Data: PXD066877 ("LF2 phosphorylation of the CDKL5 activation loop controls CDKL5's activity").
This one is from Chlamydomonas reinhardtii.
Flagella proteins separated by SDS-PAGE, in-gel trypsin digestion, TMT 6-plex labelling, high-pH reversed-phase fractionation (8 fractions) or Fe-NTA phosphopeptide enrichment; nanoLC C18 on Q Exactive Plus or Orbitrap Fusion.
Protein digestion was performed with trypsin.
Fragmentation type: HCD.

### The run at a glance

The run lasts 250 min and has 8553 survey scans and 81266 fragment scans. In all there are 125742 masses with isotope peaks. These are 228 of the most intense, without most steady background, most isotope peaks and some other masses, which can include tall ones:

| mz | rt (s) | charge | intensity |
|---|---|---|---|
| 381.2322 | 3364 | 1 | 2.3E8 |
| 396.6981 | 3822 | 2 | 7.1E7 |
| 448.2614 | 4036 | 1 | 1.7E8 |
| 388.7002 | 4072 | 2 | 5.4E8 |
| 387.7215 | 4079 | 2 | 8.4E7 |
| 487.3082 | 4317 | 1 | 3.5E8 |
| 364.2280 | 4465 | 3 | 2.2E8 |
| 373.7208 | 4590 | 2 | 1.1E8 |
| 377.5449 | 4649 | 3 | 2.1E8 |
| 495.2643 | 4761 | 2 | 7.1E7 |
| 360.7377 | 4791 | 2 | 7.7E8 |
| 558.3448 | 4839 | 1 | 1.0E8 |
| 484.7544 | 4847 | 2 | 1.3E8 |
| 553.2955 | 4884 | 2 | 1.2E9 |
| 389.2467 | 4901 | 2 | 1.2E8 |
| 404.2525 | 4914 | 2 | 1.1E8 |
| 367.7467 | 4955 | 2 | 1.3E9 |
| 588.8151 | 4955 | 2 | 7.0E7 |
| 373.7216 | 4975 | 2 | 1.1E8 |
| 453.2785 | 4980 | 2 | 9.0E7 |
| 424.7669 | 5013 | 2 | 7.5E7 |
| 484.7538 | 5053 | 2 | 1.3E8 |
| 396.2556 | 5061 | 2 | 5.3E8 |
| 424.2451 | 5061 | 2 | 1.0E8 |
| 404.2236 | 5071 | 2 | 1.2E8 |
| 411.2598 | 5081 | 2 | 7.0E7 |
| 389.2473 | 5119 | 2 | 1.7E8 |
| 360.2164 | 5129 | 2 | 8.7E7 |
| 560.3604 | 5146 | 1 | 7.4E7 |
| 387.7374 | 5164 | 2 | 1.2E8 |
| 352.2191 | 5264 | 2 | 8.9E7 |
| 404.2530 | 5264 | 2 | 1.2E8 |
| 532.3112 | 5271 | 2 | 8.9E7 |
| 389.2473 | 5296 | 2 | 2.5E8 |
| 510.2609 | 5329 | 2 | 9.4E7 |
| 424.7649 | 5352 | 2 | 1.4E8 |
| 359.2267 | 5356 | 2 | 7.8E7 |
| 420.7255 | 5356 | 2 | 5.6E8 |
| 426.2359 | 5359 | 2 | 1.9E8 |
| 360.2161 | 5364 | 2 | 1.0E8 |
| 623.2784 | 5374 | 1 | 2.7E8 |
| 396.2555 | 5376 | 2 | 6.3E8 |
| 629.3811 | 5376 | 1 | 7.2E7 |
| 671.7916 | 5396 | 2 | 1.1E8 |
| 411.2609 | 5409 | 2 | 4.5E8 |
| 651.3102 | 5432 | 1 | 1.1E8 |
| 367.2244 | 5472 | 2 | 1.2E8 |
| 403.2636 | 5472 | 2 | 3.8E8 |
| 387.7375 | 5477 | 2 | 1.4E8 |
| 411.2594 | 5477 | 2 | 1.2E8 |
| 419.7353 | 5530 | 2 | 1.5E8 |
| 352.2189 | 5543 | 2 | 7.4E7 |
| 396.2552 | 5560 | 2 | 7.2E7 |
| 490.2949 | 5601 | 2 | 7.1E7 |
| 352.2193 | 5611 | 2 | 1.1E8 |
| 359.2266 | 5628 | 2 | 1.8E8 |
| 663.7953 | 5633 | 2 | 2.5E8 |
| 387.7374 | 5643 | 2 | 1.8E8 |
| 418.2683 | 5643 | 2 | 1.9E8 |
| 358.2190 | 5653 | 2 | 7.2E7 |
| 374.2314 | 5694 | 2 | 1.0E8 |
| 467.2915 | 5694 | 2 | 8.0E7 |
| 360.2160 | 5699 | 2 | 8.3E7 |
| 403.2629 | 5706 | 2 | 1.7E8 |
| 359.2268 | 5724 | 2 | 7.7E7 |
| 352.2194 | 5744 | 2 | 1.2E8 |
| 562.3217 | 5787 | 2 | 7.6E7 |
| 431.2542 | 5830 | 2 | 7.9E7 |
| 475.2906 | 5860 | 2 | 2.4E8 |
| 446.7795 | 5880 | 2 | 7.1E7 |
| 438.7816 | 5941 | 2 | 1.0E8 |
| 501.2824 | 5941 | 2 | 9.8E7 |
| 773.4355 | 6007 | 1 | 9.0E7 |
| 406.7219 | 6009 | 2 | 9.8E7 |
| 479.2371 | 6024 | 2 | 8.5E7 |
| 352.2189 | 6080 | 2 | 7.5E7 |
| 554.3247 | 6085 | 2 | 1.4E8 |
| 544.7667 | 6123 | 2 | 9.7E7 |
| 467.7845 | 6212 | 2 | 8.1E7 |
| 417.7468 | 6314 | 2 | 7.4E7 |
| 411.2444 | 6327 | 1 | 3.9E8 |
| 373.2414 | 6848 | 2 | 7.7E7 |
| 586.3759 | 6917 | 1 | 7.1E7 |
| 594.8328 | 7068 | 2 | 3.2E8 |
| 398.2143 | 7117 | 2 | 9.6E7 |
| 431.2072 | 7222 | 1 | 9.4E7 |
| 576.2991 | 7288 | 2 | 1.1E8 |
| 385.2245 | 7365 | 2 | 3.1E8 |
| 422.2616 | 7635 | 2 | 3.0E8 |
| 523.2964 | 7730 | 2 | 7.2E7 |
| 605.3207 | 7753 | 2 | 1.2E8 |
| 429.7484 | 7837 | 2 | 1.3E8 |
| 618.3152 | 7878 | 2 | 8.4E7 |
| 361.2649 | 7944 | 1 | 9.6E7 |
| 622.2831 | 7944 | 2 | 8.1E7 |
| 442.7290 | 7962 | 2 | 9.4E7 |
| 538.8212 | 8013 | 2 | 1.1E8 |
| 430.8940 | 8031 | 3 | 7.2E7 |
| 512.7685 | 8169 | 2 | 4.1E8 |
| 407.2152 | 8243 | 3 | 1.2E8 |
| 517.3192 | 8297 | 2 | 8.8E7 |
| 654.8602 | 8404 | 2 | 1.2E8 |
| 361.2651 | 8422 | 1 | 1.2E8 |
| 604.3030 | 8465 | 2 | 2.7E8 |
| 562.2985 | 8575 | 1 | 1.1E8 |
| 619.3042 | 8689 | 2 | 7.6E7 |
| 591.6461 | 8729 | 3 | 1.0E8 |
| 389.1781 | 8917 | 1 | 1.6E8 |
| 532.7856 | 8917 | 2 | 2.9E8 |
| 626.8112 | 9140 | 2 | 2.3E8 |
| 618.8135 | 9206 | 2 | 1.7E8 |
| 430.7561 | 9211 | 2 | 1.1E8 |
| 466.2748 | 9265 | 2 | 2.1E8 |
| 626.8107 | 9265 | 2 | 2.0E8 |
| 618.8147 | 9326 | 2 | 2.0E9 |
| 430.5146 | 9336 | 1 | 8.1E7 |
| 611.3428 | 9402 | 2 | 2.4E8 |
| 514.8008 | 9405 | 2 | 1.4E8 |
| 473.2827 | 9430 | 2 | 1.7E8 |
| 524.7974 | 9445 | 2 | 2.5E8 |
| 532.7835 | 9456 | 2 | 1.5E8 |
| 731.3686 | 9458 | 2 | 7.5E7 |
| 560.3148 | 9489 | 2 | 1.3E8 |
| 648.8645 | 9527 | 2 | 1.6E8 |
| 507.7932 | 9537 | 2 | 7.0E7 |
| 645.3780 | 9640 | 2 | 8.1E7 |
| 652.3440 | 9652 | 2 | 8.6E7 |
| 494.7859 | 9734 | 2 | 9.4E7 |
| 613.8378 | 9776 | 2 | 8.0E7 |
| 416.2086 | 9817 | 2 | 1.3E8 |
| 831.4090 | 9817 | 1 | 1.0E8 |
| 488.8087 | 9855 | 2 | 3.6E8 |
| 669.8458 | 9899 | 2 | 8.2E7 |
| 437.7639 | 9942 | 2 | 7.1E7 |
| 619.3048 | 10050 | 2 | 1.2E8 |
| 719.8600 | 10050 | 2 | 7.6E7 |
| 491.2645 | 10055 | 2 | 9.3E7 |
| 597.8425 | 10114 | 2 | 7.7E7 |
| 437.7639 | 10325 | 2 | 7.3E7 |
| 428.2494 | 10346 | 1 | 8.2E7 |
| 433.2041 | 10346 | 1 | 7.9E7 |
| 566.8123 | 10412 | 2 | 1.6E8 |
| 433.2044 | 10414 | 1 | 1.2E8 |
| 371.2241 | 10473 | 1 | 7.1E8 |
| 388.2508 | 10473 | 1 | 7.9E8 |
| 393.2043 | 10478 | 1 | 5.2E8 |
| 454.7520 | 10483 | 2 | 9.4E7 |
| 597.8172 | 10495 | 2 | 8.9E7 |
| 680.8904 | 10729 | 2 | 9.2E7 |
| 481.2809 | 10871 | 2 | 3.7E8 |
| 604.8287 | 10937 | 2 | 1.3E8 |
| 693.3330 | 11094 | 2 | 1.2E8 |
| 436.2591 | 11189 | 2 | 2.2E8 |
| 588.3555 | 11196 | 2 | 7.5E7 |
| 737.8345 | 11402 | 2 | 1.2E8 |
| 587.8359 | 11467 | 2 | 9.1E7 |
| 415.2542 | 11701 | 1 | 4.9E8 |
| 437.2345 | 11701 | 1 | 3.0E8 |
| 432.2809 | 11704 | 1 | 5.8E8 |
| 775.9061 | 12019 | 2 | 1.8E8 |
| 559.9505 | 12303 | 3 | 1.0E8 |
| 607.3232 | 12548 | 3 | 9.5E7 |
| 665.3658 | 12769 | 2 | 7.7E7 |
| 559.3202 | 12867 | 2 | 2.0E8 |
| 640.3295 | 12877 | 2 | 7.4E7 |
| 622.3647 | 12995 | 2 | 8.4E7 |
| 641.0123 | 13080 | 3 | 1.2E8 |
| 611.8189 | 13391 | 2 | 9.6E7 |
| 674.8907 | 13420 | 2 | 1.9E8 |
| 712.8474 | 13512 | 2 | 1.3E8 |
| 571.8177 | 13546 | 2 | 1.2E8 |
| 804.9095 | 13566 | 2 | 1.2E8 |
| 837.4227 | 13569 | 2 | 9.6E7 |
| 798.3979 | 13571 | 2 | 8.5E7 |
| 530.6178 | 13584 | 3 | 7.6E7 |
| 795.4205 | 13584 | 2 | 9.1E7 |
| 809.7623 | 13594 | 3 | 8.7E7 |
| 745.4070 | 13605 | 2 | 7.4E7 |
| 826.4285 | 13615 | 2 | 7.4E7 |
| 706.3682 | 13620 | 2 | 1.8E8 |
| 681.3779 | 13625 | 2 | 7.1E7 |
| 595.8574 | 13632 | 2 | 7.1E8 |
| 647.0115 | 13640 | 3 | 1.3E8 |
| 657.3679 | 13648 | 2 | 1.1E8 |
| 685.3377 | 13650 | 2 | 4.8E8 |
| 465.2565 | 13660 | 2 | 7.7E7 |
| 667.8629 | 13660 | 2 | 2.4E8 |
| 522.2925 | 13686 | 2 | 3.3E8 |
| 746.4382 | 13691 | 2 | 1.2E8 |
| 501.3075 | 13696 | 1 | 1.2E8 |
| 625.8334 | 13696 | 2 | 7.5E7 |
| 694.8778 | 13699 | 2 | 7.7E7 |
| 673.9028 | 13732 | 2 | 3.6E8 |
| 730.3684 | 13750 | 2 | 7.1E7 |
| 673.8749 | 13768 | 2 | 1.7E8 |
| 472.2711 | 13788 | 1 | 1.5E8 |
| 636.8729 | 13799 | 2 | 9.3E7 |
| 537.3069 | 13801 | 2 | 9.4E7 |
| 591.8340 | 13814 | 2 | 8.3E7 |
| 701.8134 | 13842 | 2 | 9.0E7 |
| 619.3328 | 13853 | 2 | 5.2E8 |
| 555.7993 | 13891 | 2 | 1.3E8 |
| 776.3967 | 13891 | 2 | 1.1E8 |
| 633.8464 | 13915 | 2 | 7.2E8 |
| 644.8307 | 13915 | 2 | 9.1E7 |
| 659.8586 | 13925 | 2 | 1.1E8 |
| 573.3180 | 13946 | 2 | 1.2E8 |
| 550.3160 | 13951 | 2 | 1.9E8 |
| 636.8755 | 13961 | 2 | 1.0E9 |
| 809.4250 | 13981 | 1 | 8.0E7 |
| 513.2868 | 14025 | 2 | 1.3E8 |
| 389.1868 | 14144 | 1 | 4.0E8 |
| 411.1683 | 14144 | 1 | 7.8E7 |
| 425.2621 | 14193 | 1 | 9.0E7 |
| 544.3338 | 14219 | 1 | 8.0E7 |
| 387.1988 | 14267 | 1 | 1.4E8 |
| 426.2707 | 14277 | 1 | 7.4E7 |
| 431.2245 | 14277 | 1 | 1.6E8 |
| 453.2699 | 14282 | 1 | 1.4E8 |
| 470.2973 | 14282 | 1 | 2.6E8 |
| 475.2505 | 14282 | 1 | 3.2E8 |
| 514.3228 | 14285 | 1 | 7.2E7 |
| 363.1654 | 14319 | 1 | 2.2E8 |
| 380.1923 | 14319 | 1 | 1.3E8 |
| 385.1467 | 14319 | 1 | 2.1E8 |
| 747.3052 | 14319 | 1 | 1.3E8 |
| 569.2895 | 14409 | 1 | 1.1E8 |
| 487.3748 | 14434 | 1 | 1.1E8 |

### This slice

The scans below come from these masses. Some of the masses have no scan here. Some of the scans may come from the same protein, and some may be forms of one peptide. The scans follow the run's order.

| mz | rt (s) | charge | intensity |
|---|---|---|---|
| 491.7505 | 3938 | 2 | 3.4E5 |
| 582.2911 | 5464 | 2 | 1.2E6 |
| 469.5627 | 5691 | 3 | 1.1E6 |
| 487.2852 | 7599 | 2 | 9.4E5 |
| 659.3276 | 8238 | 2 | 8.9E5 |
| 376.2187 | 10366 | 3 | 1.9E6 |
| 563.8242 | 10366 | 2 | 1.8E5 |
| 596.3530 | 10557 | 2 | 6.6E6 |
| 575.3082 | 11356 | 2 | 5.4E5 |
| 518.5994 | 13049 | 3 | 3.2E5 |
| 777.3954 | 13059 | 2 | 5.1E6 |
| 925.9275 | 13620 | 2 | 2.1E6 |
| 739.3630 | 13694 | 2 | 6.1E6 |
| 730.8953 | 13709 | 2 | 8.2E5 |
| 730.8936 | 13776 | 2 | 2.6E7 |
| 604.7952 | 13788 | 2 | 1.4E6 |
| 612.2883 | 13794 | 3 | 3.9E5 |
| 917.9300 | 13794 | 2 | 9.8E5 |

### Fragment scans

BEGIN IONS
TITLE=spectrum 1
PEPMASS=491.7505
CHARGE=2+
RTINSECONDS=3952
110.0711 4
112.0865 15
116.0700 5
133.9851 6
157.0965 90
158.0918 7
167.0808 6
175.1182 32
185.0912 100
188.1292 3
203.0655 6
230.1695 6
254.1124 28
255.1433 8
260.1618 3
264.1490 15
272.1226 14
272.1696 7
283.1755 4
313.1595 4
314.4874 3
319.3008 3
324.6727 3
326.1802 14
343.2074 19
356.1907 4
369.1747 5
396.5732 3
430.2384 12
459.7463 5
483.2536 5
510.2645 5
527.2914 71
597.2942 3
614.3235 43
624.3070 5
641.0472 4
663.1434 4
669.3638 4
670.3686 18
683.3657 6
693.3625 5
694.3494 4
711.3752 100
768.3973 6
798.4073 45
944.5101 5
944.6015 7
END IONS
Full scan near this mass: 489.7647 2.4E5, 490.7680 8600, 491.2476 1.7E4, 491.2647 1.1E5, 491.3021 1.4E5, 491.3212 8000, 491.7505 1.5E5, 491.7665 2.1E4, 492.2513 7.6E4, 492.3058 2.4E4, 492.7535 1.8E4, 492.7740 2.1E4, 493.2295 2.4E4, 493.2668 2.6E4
Putative IDs: {"SPSPSPSPAR": "99%"}
From: Uncharacterized protein (CHLRE_02g091900v5, A0A2K3E1D8)
Peaks accounted for:
Imm-R-NH3	112.0865
a2	157.0965
y1-NH3	158.0918
b2-H2O	167.0808
y1	175.1182
b2	185.0912
b3-H2O	254.1124
y5-H2O++	255.1433
y5++	264.1490
b3	272.1226
y3-NH3	326.1802
y3	343.2074
y7++	356.1907
b4	369.1747
y4	430.2384
y5-NH3	510.2645
y5	527.2914
y6-NH3	597.2942
y6	614.3235
y7-H2O	693.3625
y7-NH3	694.3494
y7	711.3752
y8	798.4073

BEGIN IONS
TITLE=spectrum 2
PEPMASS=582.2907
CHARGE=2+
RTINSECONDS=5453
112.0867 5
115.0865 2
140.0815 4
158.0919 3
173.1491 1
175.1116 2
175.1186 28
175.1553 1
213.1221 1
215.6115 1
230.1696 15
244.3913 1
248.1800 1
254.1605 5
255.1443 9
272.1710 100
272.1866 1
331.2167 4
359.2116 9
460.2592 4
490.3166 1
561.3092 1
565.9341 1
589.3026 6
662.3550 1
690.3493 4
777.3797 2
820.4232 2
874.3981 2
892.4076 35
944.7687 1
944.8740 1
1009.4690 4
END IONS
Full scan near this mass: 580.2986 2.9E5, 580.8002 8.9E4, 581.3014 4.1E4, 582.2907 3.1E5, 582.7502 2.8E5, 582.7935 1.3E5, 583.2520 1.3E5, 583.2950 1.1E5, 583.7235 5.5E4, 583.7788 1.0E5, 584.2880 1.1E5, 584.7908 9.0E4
Putative IDs: {"(tmt)-ETETSDPR": "95%"}
From: Uncharacterized protein (CHLRE_02g091900v5, A0A2K3E1D8)
Peaks accounted for:
Imm-R-NH3	112.0867
y1-NH3	158.0919
y1	175.1186
tag ion	230.1696
y2-H2O	254.1605
y2-NH3	255.1443
y2	272.1710
a1	331.2167
b1	359.2116
b2	460.2592
a3	561.3092
b3	589.3026
a4	662.3550
b4	690.3493
b5	777.3797
b6-H2O	874.3981
b6	892.4076

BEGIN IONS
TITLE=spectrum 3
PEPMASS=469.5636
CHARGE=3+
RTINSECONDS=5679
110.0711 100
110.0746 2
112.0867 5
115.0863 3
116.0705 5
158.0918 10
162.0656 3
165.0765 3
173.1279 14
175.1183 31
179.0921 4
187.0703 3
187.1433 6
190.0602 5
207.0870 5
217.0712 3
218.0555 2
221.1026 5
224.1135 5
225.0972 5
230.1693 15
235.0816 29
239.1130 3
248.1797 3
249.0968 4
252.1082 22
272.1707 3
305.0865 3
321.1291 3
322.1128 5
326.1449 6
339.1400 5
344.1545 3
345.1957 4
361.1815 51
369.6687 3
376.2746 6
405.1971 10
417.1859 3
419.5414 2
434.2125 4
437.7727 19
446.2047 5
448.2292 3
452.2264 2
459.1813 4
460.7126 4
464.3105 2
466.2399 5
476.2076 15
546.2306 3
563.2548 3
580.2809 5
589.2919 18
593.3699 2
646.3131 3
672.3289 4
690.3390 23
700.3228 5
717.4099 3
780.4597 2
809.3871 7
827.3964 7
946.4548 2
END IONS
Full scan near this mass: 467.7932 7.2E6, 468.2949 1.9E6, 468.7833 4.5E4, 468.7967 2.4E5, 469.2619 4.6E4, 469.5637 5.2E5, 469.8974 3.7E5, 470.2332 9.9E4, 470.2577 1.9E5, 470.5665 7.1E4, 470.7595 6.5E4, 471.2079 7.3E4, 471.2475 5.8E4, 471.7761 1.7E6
Putative IDs: {"NHSLQHTLDGER": "99%"}
From: Uncharacterized protein (CHLRE_02g091900v5, A0A2K3E1D8)
Peaks accounted for:
Imm-H	110.0711
Imm-R-NH3	112.0867
y1-NH3	158.0918
y1	175.1183
int GE	187.0703
int HS-H2O	207.0870
int HT-H2O	221.1026
a2	224.1135
int HS	225.0972
b2-NH3	235.0816
int HT	239.1130
b2	252.1082
b3-H2O	321.1291
b3-NH3	322.1128
b3	339.1400
y3-NH3	344.1545
y3	361.1815
y7-H2O++	405.1971
b4-H2O	434.2125
b4	452.2264
y4-NH3	459.1813
b8++	466.2399
y4	476.2076
b5-NH3	563.2548
b5	580.2809
y5	589.2919
y6-H2O	672.3289
y6	690.3390
y7-H2O	809.3871
y7	827.3964

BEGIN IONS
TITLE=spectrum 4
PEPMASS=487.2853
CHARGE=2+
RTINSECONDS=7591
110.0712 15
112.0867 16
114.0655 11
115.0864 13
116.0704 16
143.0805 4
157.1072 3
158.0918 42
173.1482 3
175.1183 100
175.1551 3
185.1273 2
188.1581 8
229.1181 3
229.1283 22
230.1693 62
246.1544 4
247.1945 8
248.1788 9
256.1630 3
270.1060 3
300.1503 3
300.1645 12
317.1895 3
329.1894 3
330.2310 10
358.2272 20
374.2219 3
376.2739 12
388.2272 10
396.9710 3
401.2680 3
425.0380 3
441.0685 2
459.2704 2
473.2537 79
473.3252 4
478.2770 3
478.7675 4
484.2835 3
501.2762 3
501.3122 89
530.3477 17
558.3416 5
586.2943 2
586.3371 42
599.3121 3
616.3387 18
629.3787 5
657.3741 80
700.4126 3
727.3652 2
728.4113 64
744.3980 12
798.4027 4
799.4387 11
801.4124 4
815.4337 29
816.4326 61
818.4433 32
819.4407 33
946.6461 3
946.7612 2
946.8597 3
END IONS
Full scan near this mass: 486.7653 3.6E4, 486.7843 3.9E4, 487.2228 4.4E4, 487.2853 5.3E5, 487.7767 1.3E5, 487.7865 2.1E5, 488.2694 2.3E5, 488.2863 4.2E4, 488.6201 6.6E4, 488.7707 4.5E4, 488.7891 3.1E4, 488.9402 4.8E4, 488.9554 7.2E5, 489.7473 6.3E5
Putative IDs: {"(tmt)-QDLAAAR": "99%"}
From: Uncharacterized protein (CHLRE_02g091900v5, A0A2K3E1D8)
Peaks accounted for:
Imm-R-NH3	112.0867
int AA-CO	115.0864
int AA	143.0805
y1-H2O	157.1072
y1-NH3	158.0918
y1	175.1183
int LA	185.1273
int DL	229.1181
y2-NH3	229.1283
tag ion	230.1693
y2	246.1544
int LAA	256.1630
y3-NH3	300.1645
y3	317.1895
a1	330.2310
b1	358.2272
y4	388.2272
b2	473.2537
p-H2O++	478.2770
p-NH3++	478.7675
y5-NH3	484.2835
y5	501.3122
a3	558.3416
b3	586.3371
y6-NH3	599.3121
y6	616.3387
a4	629.3787
b4	657.3741
a5	700.4126
b5	728.4113

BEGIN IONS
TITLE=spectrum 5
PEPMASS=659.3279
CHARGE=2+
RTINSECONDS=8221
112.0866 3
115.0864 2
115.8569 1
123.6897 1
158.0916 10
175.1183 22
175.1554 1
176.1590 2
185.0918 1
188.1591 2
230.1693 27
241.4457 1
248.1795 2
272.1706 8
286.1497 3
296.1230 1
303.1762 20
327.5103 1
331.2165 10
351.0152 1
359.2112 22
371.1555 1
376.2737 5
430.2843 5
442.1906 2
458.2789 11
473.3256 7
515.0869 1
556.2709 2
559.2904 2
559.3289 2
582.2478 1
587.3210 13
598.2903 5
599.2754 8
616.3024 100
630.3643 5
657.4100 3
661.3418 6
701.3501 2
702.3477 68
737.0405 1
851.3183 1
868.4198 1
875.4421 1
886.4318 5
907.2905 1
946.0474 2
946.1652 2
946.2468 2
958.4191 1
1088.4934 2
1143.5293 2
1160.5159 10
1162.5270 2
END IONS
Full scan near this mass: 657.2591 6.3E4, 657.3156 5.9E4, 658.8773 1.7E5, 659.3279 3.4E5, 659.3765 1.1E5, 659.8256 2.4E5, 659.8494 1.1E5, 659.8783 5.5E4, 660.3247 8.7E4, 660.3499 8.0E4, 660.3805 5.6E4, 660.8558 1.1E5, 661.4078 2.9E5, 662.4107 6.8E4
Putative IDs: {"(tmt)-EVEDPSEGAR": "98%"}
From: Uncharacterized protein (CHLRE_02g091900v5, A0A2K3E1D8)
Peaks accounted for:
Imm-R-NH3	112.0866
y1-NH3	158.0916
y1	175.1183
int PS	185.0918
tag ion	230.1693
y3-NH3	286.1497
y3	303.1762
a1	331.2165
b1	359.2112
int PSEG	371.1555
a2	430.2843
int PSEGA	442.1906
b2	458.2789
a3	559.3289
b3	587.3210
y6-H2O	598.2903
y6-NH3	599.2754
y6	616.3024
b4	702.3477
b6-H2O	868.4198
b6	886.4318
b9	1143.5293

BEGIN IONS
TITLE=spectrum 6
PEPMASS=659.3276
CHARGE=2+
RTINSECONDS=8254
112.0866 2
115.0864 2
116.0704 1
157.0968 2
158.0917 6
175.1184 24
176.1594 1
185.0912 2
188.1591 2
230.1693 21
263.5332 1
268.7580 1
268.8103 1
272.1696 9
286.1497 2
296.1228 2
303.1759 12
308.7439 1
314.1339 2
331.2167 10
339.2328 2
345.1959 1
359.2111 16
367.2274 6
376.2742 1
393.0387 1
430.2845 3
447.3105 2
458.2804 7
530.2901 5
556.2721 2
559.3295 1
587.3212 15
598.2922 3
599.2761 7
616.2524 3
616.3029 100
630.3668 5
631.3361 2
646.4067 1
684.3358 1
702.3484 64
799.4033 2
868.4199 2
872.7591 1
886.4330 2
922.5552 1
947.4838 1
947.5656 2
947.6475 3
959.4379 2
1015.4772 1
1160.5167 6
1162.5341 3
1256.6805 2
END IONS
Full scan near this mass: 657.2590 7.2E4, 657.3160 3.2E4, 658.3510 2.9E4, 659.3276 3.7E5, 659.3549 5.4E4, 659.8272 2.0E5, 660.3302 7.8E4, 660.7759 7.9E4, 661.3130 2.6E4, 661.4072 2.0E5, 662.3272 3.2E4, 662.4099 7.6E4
The same precursor as scan 5. The peaks in common include scan 5's b1, b2, b3, b4, b6, y1, y3 and y6.
Putative IDs: {"(tmt)-EVEDPSEGAR": "99%"}
From: Uncharacterized protein (CHLRE_02g091900v5, A0A2K3E1D8)
Peaks accounted for:
Imm-R-NH3	112.0866
int PS-CO	157.0968
y1-NH3	158.0917
y1	175.1184
int PS	185.0912
tag ion	230.1693
y3-NH3	286.1497
int PSE-H2O	296.1228
y3	303.1759
int PSE	314.1339
a1	331.2167
b1	359.2111
a2	430.2845
b2	458.2804
a3	559.3295
b3	587.3212
y6-H2O	598.2922
y6-NH3	599.2761
y6	616.3029
b4-H2O	684.3358
b4	702.3484
b5	799.4033
b6-H2O	868.4199
b6	886.4330
y9	959.4379
b7	1015.4772

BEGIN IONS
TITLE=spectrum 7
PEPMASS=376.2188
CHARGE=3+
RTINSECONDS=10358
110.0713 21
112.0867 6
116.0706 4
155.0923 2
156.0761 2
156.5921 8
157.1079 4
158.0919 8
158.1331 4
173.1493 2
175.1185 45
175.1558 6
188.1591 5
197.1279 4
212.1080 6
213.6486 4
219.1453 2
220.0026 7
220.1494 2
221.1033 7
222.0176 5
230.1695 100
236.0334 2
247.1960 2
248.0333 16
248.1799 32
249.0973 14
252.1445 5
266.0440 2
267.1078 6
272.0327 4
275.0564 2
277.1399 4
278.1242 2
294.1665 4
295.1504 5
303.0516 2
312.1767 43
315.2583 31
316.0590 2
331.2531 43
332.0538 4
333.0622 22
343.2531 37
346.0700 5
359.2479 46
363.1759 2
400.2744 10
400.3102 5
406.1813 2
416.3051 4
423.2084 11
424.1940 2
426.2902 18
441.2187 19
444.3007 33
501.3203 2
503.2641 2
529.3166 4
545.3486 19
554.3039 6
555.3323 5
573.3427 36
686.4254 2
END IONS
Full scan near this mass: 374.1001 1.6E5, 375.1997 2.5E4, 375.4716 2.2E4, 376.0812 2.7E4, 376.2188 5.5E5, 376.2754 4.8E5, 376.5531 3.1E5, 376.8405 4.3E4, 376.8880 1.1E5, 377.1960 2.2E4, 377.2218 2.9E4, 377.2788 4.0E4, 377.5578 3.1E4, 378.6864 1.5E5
Putative IDs: {"(tmt)-ITELEHR": "99%"}
From: Uncharacterized protein (CHLRE_02g091900v5, A0A2K3E1D8)
Peaks accounted for:
Imm-H	110.0713
Imm-R-NH3	112.0867
y2++	156.5921
y1-H2O	157.1079
y1-NH3	158.0919
y1	175.1185
y3-H2O++	212.1080
tag ion	230.1695
int EH-H2O	249.0973
int EH	267.1078
y2-H2O	294.1665
y2-NH3	295.1504
y2	312.1767
a1	315.2583
b1	343.2531
a2	416.3051
y3-H2O	423.2084
y3-NH3	424.1940
b2-H2O	426.2902
y3	441.2187
b2	444.3007
a3	545.3486
y4	554.3039
b3-H2O	555.3323
b3	573.3427
b4	686.4254

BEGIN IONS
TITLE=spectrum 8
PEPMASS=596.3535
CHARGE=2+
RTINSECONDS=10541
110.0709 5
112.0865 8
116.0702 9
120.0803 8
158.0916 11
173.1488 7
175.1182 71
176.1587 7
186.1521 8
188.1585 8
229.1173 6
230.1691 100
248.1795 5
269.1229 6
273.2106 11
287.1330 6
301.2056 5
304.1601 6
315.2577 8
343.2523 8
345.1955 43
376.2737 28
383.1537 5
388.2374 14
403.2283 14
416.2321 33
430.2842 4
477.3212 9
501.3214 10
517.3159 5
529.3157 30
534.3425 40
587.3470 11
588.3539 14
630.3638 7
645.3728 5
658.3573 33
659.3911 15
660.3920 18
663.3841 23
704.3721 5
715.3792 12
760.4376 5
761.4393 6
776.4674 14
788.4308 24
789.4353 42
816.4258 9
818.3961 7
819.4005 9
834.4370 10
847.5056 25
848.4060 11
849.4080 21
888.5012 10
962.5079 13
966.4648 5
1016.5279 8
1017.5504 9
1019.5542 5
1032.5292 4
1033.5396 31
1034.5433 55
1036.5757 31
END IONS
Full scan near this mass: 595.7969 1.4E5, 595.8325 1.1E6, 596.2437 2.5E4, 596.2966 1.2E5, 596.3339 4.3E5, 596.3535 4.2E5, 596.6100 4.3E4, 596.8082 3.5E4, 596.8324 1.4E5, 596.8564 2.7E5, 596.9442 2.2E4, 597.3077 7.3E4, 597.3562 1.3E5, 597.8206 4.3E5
Putative IDs: {"(tmt)-DALEGTK(tmt)": "99%"}
From: Uncharacterized protein (CHLRE_02g091900v5, A0A2K3E1D8)
Peaks accounted for:
tag ion	230.1691
b1	345.1955
y1	376.2737
a2	388.2374
b2	416.2321
y2	477.3212
a3	501.3214
y3-NH3	517.3159
b3	529.3157
y3	534.3425
p-H2O++	587.3470
a4	630.3638
y4-H2O	645.3728
b4	658.3573
y4	663.3841
b5	715.3792
y5	776.4674
b6	816.4258
y6	847.5056
Another precursor seems to contribute: (tmt)-LSSAAEVER (2+), giving y1 175.1182, y2 304.1601, y3 403.2283, b2 430.2842, b4 588.3539, b5 659.3911, b6 788.4308, y8 848.4060

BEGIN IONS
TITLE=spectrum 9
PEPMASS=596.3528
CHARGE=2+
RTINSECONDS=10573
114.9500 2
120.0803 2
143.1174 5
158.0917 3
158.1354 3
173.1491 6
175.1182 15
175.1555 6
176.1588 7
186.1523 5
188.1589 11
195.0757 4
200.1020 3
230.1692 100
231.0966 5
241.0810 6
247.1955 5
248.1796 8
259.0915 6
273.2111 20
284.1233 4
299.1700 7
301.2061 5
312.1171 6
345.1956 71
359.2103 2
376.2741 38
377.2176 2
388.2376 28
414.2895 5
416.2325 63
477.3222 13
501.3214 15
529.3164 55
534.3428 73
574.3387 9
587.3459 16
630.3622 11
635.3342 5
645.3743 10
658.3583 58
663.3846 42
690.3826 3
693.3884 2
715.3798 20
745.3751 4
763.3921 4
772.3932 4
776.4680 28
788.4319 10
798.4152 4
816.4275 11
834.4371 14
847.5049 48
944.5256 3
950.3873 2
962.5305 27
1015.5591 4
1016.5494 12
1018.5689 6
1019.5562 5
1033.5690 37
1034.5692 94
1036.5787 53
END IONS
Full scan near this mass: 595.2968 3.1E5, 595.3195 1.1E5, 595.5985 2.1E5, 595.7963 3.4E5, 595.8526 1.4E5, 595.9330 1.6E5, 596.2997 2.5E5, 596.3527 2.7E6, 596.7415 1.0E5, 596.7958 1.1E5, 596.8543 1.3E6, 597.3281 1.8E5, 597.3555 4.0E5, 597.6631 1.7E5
Same precursor as scan 8. The peaks in common include scan 8's b5, b6, y1, y2, y3, y4, y5 and y6.
Putative IDs: {"(tmt)-DALEGTK(tmt)": "99%"}
From: Uncharacterized protein (CHLRE_02g091900v5, A0A2K3E1D8)
Peaks accounted for:
tag ion	230.1692
b1	345.1956
y1	376.2741
a2	388.2376
b2	416.2325
y2	477.3222
a3	501.3214
b3	529.3164
y3	534.3428
p-H2O++	587.3459
a4	630.3622
y4-H2O	645.3743
b4	658.3583
y4	663.3846
b5	715.3798
y5	776.4680
a6	788.4319
b6-H2O	798.4152
b6	816.4275
y6	847.5049

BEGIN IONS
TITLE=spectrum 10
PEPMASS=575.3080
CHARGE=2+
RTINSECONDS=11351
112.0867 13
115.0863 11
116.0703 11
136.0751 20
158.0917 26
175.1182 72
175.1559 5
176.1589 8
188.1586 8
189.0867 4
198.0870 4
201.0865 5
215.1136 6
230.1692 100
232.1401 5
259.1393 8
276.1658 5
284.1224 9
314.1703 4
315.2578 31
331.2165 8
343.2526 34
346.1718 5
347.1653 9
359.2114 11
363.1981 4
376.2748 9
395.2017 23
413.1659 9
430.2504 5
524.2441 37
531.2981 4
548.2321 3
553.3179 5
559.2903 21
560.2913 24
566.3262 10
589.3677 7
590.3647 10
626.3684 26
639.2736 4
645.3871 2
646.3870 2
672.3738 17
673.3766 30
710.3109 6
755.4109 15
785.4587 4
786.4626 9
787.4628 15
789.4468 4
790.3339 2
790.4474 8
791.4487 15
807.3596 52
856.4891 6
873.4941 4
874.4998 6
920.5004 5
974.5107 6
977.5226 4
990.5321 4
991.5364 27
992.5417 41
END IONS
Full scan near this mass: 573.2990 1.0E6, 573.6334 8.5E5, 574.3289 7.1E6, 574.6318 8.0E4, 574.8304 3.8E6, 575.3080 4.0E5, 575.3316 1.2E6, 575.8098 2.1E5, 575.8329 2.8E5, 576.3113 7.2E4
Putative IDs: {"(tmt)-LPADEYGR": "99%"}
From: Uncharacterized protein (CHLRE_02g119000v5, A0A2K3E3I7)
Peaks accounted for:
Imm-R-NH3	112.0867
Imm-Y	136.0751
y1-NH3	158.0917
y1	175.1182
y2-NH3	215.1136
tag ion	230.1692
y2	232.1401
int PAD	284.1224
a1	315.2578
b1	343.2526
y3	395.2017
int PADE	413.1659
y4	524.2441
b4	626.3684
y5	639.2736
y6	710.3109
b5	755.4109
y7-NH3	790.3339
y7	807.3596
Another precursor seems to contribute: (tmt)-EAELISTR (2+), giving y2 276.1658, y3 363.1981, b2 430.2504, b3 559.2903, y5 589.3677, b4 672.3738, b5 785.4587, y7 789.4468

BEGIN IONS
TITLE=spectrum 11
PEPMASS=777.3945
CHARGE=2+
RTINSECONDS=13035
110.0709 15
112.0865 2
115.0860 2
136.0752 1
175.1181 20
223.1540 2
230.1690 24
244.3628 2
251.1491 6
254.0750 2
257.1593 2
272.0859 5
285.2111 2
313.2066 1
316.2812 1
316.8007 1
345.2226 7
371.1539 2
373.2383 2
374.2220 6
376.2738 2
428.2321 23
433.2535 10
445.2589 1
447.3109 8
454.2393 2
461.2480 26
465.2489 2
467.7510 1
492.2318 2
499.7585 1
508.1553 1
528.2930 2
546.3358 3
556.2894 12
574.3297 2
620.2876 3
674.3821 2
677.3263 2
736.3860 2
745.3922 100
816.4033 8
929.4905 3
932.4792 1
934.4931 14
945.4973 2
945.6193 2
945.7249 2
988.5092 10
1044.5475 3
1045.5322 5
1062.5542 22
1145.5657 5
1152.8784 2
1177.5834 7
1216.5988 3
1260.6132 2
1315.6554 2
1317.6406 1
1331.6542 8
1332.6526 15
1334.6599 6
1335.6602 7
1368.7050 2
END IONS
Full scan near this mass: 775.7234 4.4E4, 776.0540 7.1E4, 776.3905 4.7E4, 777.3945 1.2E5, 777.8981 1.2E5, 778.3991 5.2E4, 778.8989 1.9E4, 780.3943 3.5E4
Putative IDs: {"(tmt)-M(ox)DQPYLSEAVR": "99%"}
From: Uncharacterized protein (CHLRE_02g091900v5, A0A2K3E1D8)
Peaks accounted for:
Imm-R-NH3	112.0865
Imm-Y	136.0752
y1	175.1181
tag ion	230.1690
y2-NH3	257.1593
y3	345.2226
b2-CH4SO	428.2321
y8++	467.7510
b2	492.2318
b3-CH4SO	556.2894
b3	620.2876
y6	674.3821
p-CH4SO++	745.3922
b5-CH4SO	816.4033
b6-CH4SO	929.4905
y8	934.4931
y9-H2O	1044.5475
y9-NH3	1045.5322
y9	1062.5542
b8-CH4SO	1145.5657
y10	1177.5834
b9-CH4SO	1216.5988

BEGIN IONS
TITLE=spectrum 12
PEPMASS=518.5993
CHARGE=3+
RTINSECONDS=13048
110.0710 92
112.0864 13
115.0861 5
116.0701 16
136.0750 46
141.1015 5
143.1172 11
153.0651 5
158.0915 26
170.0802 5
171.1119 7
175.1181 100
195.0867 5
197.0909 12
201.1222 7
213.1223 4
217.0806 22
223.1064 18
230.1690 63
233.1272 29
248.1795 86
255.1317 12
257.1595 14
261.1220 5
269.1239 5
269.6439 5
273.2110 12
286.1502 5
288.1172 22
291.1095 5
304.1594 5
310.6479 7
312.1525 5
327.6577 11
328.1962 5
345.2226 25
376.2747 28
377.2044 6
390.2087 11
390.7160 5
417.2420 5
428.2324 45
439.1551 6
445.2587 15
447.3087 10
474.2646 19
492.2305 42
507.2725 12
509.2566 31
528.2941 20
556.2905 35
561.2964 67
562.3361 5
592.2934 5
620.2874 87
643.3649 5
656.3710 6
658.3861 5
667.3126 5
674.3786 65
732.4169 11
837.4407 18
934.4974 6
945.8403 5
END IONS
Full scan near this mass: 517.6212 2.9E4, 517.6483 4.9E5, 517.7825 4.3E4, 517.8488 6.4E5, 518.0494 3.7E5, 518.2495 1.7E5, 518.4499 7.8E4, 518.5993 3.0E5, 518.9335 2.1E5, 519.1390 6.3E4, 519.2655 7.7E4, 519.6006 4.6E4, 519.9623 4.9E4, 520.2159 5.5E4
The same neutral mass as scan 11, at another charge and at about the same time. Recurring here: scan 11's b2, b3, y1, y3, y6 and y8.
Putative IDs: {"(tmt)-M(ox)DQPYLSEAVR": "99%"}
From: Uncharacterized protein (CHLRE_02g091900v5, A0A2K3E1D8)
Peaks accounted for:
Imm-R-NH3	112.0864
Imm-Y	136.0750
int AV-CO	143.1172
y1-NH3	158.0915
int AV	171.1119
y1	175.1181
int LS	201.1222
int SE	217.0806
tag ion	230.1690
int PY-CO	233.1272
y2-NH3	257.1595
int PY	261.1220
int SEA	288.1172
y3-NH3	328.1962
y3	345.2226
b1	377.2044
b2-CH4SO	428.2324
y4	474.2646
b2	492.2305
b3-CH4SO	556.2905
y5	561.2964
a3	592.2934
b3	620.2874
y6-H2O	656.3710
y6	674.3786
y7	837.4407
y8	934.4974

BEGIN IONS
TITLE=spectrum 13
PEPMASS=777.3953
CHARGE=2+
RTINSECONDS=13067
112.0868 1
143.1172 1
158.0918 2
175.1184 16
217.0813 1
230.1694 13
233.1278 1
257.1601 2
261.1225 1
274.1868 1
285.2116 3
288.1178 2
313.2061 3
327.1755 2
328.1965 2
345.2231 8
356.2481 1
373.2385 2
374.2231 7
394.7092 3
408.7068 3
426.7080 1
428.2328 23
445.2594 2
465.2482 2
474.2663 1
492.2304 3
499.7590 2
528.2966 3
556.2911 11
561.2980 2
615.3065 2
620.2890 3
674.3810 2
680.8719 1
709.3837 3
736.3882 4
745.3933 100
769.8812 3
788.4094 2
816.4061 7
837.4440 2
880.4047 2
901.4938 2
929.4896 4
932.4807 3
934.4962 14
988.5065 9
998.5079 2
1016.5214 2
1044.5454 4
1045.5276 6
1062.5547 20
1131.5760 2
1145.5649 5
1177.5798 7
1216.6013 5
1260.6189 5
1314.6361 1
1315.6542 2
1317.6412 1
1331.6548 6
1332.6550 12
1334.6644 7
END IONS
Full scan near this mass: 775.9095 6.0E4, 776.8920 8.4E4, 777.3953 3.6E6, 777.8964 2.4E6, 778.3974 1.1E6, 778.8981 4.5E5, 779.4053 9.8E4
Same neutral mass as scan 12, at another charge and at about the same time. Shared peaks include scan 12's b3, y1, y3, y4, y5, y6, y7 and y8.
Putative IDs: {"(tmt)-M(ox)DQPYLSEAVR": "99%"}
From: Uncharacterized protein (CHLRE_02g091900v5, A0A2K3E1D8)
Peaks accounted for:
Imm-R-NH3	112.0868
y1-NH3	158.0918
y1	175.1184
tag ion	230.1694
y2-NH3	257.1601
y2	274.1868
int SEA	288.1178
y3-NH3	328.1965
y3	345.2231
b2-CH4SO	428.2328
y4	474.2663
b2	492.2304
b3-CH4SO	556.2911
y5	561.2980
b3	620.2890
y6	674.3810
p-CH4SO++	745.3933
b5-CH4SO	816.4061
y7	837.4440
b5	880.4047
b6-CH4SO	929.4896
y8	934.4962
b7-CH4SO	1016.5214
y9-H2O	1044.5454
y9-NH3	1045.5276
y9	1062.5547
b8-CH4SO	1145.5649
y10	1177.5798
b9-CH4SO	1216.6013

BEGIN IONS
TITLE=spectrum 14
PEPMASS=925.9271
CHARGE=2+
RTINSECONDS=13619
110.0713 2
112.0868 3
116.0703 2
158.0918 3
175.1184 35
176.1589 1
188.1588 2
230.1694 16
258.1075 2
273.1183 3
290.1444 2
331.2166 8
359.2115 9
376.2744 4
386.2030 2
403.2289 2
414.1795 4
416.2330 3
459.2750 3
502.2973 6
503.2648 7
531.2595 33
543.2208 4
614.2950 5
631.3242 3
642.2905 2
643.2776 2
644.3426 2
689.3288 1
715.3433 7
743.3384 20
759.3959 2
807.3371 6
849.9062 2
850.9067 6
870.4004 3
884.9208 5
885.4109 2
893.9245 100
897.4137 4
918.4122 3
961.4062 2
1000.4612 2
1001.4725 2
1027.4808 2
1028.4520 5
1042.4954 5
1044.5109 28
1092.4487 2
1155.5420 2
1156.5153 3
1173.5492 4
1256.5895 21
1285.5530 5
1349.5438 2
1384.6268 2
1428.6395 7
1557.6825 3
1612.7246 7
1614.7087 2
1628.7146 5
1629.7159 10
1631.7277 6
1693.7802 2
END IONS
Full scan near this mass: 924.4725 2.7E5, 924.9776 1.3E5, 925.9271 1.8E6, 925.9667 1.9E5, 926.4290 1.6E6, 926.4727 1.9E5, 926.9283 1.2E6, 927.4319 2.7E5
Putative IDs: {"(tmt)-EGDM(ox)EPGMQEVLDR": "99%"}
From: Uncharacterized protein (CHLRE_02g091900v5, A0A2K3E1D8)
Peaks accounted for:
Imm-R-NH3	112.0868
y1-NH3	158.0918
y1	175.1184
tag ion	230.1694
y2-NH3	273.1183
y2	290.1444
a1	331.2166
b1	359.2115
y3-NH3	386.2030
y3	403.2289
int PGMQ	414.1795
b2	416.2330
y4	502.2973
a3	503.2648
b3	531.2595
int PGMQE	543.2208
b4-CH4SO	614.2950
int PGMQEV	642.2905
b5-CH4SO	743.3384
y6	759.3959
b5	807.3371
p-CH4SO++	893.9245
b7-CH4SO	897.4137
b7	961.4062
y9-NH3	1027.4808
b8-CH4SO	1028.4520
y9	1044.5109
b8	1092.4487
y10-H2O	1155.5420
b9-CH4SO	1156.5153
y10	1173.5492
y11-CH4SO	1256.5895
b10-CH4SO	1285.5530
b10	1349.5438
b11-CH4SO	1384.6268
y13-CH4SO	1428.6395
b13-CH4SO	1612.7246

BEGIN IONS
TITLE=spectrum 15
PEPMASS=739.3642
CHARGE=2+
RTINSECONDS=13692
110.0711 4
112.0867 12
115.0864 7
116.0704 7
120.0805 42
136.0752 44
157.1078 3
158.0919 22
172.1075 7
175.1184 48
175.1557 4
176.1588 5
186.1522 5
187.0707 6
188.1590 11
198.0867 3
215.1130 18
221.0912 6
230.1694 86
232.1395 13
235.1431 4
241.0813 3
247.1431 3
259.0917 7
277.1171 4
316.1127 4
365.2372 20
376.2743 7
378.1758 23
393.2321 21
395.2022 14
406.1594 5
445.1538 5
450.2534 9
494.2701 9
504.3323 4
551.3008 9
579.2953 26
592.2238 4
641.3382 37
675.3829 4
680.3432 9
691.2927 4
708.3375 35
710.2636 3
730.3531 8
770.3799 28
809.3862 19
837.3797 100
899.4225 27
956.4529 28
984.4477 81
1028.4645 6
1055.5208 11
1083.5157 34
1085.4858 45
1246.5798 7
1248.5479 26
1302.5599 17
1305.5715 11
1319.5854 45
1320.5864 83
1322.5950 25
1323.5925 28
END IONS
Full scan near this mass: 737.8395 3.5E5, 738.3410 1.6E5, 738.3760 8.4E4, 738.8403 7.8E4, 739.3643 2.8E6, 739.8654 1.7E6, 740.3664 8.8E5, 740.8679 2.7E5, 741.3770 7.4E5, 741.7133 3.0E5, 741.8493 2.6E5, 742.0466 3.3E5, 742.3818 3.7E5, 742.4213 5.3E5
Putative IDs: {"(tmt)-YGEEEFVYGR": "99%"}
From: Protein kinase domain-containing protein (CHLRE_09g387023v5, A0A2K3DDU7)
Peaks accounted for:
Imm-R-NH3	112.0867
Imm-F	120.0805
Imm-Y	136.0752
y1-H2O	157.1078
y1-NH3	158.0919
y1	175.1184
int GE	187.0707
y2-NH3	215.1130
int YG	221.0912
tag ion	230.1694
y2	232.1395
int EE-H2O	241.0813
int FV	247.1431
int EE	259.0917
int EF	277.1171
int GEE	316.1127
a1	365.2372
y3-NH3	378.1758
b1	393.2321
y3	395.2022
int EEF	406.1594
int GEEE	445.1538
b2	450.2534
y4	494.2701
a3	551.3008
b3	579.2953
y5	641.3382
a4	680.3432
b4	708.3375
p-H2O++	730.3531
y6	770.3799
a5	809.3862
b5	837.3797
y7	899.4225
a6	956.4529
b6	984.4477
y8	1028.4645
a7	1055.5208
b7	1083.5157
y9	1085.4858
b8	1246.5798

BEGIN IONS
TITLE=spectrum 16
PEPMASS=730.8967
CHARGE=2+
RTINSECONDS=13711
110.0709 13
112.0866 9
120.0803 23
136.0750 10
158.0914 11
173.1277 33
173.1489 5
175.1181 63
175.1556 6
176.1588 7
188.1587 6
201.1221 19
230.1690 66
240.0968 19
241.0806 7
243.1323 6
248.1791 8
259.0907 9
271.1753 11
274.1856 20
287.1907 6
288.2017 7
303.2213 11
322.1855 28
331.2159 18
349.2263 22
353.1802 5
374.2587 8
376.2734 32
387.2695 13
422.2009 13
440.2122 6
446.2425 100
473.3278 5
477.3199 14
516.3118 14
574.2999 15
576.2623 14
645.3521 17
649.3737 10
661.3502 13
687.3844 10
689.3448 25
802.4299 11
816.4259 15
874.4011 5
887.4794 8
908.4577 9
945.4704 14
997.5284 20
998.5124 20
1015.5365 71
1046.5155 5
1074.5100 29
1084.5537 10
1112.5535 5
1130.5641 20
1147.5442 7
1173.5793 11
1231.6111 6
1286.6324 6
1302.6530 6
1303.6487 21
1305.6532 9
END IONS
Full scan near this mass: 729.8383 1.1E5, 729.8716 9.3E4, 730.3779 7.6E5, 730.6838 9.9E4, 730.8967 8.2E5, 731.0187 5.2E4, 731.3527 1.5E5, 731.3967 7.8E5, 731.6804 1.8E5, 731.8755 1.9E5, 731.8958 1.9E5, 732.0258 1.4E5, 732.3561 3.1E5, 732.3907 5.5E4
Putative IDs: {"(tmt)-TDQLEEEVLR": "99%"}
From: Uncharacterized protein (CHLRE_02g091900v5, A0A2K3E1D8)
Peaks accounted for:
Imm-R-NH3	112.0866
y1-NH3	158.0914
y1	175.1181
tag ion	230.1690
int EE-H2O	241.0806
int LE	243.1323
int EE	259.0907
y2-NH3	271.1753
y2	288.2017
a1	303.2213
b1	331.2159
y3	387.2695
b2	446.2425
y4	516.3118
b3	574.2999
y5	645.3521
b4	687.3844
b5	816.4259
y7	887.4794
b6	945.4704
y8-H2O	997.5284
y8-NH3	998.5124
y8	1015.5365
a7	1046.5155
b7	1074.5100
y9-H2O	1112.5535
y9	1130.5641
b8	1173.5793

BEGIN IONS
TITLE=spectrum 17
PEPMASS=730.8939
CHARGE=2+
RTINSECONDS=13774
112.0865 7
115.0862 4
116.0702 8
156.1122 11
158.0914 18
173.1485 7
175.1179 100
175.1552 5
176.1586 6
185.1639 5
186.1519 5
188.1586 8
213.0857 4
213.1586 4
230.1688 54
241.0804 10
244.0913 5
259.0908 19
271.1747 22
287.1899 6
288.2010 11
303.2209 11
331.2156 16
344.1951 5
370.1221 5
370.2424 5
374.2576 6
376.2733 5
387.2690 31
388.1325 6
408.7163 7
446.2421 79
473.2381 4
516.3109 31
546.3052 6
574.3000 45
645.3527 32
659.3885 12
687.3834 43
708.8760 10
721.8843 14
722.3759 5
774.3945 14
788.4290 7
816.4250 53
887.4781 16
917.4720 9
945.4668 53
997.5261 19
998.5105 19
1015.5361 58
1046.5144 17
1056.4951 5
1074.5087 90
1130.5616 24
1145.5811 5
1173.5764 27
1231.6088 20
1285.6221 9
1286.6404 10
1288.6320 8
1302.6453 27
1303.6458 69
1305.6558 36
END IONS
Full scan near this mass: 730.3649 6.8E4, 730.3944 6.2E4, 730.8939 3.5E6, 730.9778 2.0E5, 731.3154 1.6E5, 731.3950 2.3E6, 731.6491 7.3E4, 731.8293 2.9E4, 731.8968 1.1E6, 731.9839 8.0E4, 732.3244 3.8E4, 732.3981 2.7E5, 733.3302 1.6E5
The same precursor as scan 16. Shared peaks include that scan's y1, y2, y3, y4, y5, y7, y8 and y9.
Putative IDs: {"(tmt)-TDQLEEEVLR": "99%"}
From: Uncharacterized protein (CHLRE_02g091900v5, A0A2K3E1D8)
Peaks accounted for:
Imm-R-NH3	112.0865
y1-NH3	158.0914
y1	175.1179
int VL-CO	185.1639
int VL	213.1586
tag ion	230.1688
int EE-H2O	241.0804
int DQ	244.0913
int EE	259.0908
y2-NH3	271.1747
y2	288.2010
a1	303.2209
b1	331.2156
int EEE-H2O	370.1221
y3-NH3	370.2424
y3	387.2690
int EEE	388.1325
b2	446.2421
y4	516.3109
a3	546.3052
b3	574.3000
y5	645.3527
a4	659.3885
b4	687.3834
p-H2O++	721.8843
p-NH3++	722.3759
y6	774.3945
a5	788.4290
b5	816.4250
y7	887.4781
a6	917.4720
b6	945.4668
y8-H2O	997.5261
y8-NH3	998.5105
y8	1015.5361
a7	1046.5144
b7-H2O	1056.4951
b7	1074.5087
y9	1130.5616
a8	1145.5811
b8	1173.5764

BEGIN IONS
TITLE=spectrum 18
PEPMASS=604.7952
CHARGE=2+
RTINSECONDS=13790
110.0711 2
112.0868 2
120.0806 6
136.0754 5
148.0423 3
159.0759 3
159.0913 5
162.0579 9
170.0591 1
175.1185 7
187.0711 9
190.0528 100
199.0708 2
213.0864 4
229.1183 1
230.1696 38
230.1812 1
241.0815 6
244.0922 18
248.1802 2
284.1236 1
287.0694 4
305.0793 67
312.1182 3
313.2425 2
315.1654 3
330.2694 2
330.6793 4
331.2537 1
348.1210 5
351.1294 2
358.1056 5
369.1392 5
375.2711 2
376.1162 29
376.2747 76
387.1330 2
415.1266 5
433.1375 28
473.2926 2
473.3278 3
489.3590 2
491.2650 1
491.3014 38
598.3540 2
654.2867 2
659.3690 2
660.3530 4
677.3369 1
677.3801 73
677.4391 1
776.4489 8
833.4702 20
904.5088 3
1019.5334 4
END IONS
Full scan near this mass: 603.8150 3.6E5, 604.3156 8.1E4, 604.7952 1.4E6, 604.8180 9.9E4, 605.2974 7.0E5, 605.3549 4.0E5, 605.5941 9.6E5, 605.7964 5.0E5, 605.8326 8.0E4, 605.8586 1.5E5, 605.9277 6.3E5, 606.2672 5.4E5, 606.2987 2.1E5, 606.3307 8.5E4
Putative IDs: {"(ac)-M(ox)DAGVWDK(tmt)": "99%"}
From: Protein kinase domain-containing protein (CHLRE_09g387023v5, A0A2K3DDU7)
Peaks accounted for:
int DA-CO	159.0759
Imm-W	159.0913
a1	162.0579
int DA	187.0711
b1	190.0528
tag ion	230.1696
b2-CH4SO	241.0815
int DAG	244.0922
b2-H2O	287.0694
b2	305.0793
b3-CH4SO	312.1182
a3	348.1210
b3-H2O	358.1056
b4-CH4SO	369.1392
b3	376.1162
y1	376.2747
b4-H2O	415.1266
b4	433.1375
y2-H2O	473.2926
y2	491.3014
b6-CH4SO	654.2867
y3-H2O	659.3690
y3-NH3	660.3530
y3	677.3801
y4	776.4489
y5	833.4702
y6	904.5088
y7	1019.5334

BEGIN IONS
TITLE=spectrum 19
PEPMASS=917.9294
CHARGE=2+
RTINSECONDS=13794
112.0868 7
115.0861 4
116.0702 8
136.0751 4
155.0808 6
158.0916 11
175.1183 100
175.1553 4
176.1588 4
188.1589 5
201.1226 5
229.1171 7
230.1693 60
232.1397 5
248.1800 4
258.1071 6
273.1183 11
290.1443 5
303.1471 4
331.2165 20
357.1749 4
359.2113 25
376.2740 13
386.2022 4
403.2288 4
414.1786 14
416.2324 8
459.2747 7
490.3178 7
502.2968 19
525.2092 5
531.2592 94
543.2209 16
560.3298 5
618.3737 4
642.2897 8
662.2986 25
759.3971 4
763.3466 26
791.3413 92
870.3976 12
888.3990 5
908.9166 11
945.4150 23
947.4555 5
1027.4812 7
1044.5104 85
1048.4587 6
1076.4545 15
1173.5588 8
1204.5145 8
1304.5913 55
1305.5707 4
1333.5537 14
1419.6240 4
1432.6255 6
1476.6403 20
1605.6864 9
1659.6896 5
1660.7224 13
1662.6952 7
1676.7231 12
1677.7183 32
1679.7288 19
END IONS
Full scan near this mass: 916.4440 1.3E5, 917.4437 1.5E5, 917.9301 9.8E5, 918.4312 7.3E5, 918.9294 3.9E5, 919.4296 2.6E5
Against scan 14, the neutral mass is about 16.00 Da lighter. Recurring here: that scan's b3, y1, y2, y3, y4, y6, y9 and y10. Shifted by that mass: scan 14's b5 to 791.3413, b7 to 945.4150, b8 to 1076.4545, b10 to 1333.5537.
Putative IDs: {"(tmt)-EGDMEPGMQEVLDR": "99%"}
From: Uncharacterized protein (CHLRE_02g091900v5, A0A2K3E1D8)
Peaks accounted for:
Imm-R-NH3	112.0868
int PG	155.0808
y1-NH3	158.0916
y1	175.1183
int EV-CO	201.1226
int EV	229.1171
tag ion	230.1693
int QE	258.1071
y2-NH3	273.1183
y2	290.1443
a1	331.2165
int QEV	357.1749
b1	359.2113
y3-NH3	386.2022
y3	403.2288
int PGMQ	414.1786
b2	416.2324
y4	502.2968
b3	531.2592
int PGMQE	543.2209
int PGMQEV	642.2897
b4	662.2986
y6	759.3971
a5	763.3466
b5	791.3413
b6	888.3990
p-H2O++	908.9166
b7	945.4150
y8	947.4555
y9-NH3	1027.4812
y9	1044.5104
a8	1048.4587
b8	1076.4545
y10	1173.5588
b9	1204.5145
y11	1304.5913
b10	1333.5537
y12	1419.6240
b11	1432.6255
y13	1476.6403
b13	1660.7224

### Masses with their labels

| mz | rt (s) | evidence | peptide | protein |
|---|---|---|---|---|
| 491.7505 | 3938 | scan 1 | SPSPSPSPAR | Uncharacterized protein (A0A2K3E1D8) |
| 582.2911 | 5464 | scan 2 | (tmt)-ETETSDPR | Uncharacterized protein (A0A2K3E1D8) |
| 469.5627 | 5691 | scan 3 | NHSLQHTLDGER | Uncharacterized protein (A0A2K3E1D8) |
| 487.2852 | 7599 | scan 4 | (tmt)-QDLAAAR | Uncharacterized protein (A0A2K3E1D8) |
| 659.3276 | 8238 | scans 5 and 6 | (tmt)-EVEDPSEGAR | Uncharacterized protein (A0A2K3E1D8) |
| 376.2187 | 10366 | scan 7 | (tmt)-ITELEHR | Uncharacterized protein (A0A2K3E1D8) |
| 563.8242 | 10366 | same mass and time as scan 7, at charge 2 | (tmt)-ITELEHR | Uncharacterized protein (A0A2K3E1D8) |
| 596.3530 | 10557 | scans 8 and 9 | (tmt)-DALEGTK(tmt) | Uncharacterized protein (A0A2K3E1D8) |
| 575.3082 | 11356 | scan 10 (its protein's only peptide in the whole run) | (tmt)-LPADEYGR | Uncharacterized protein (A0A2K3E3I7) (rests on one peptide) |
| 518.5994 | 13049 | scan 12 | (tmt)-M(ox)DQPYLSEAVR | Uncharacterized protein (A0A2K3E1D8) |
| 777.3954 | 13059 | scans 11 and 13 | (tmt)-M(ox)DQPYLSEAVR | Uncharacterized protein (A0A2K3E1D8) |
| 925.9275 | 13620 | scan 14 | (tmt)-EGDM(ox)EPGMQEVLDR | Uncharacterized protein (A0A2K3E1D8) |
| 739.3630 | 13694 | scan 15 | (tmt)-YGEEEFVYGR | Protein kinase domain-containing protein (A0A2K3DDU7) |
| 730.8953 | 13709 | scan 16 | (tmt)-TDQLEEEVLR | Uncharacterized protein (A0A2K3E1D8) |
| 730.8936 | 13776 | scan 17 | (tmt)-TDQLEEEVLR | Uncharacterized protein (A0A2K3E1D8) |
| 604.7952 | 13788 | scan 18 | (ac)-M(ox)DAGVWDK(tmt) | Protein kinase domain-containing protein (A0A2K3DDU7) |
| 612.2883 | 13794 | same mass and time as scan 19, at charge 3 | (tmt)-EGDMEPGMQEVLDR | Uncharacterized protein (A0A2K3E1D8) |
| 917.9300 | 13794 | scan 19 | (tmt)-EGDMEPGMQEVLDR | Uncharacterized protein (A0A2K3E1D8) |

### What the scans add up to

- Scans 1, 2, 3, 4, 5, 6, 7, 8, 9, 11, 12, 13, 14, 16, 17 and 19: 10 peptides of Uncharacterized protein (CHLRE_02g091900v5, A0A2K3E1D8). These scans cover residues 285-294, 641-650, 735-741, 758-776, 797-806, 841-854, 916-923, 984-994 and 1019-1025 of its 1109 residues.
- Scans 15 and 18: 2 peptides of Protein kinase domain-containing protein (CHLRE_09g387023v5, A0A2K3DDU7). These scans cover residues 1-8 and 10-19 of its 2641 residues.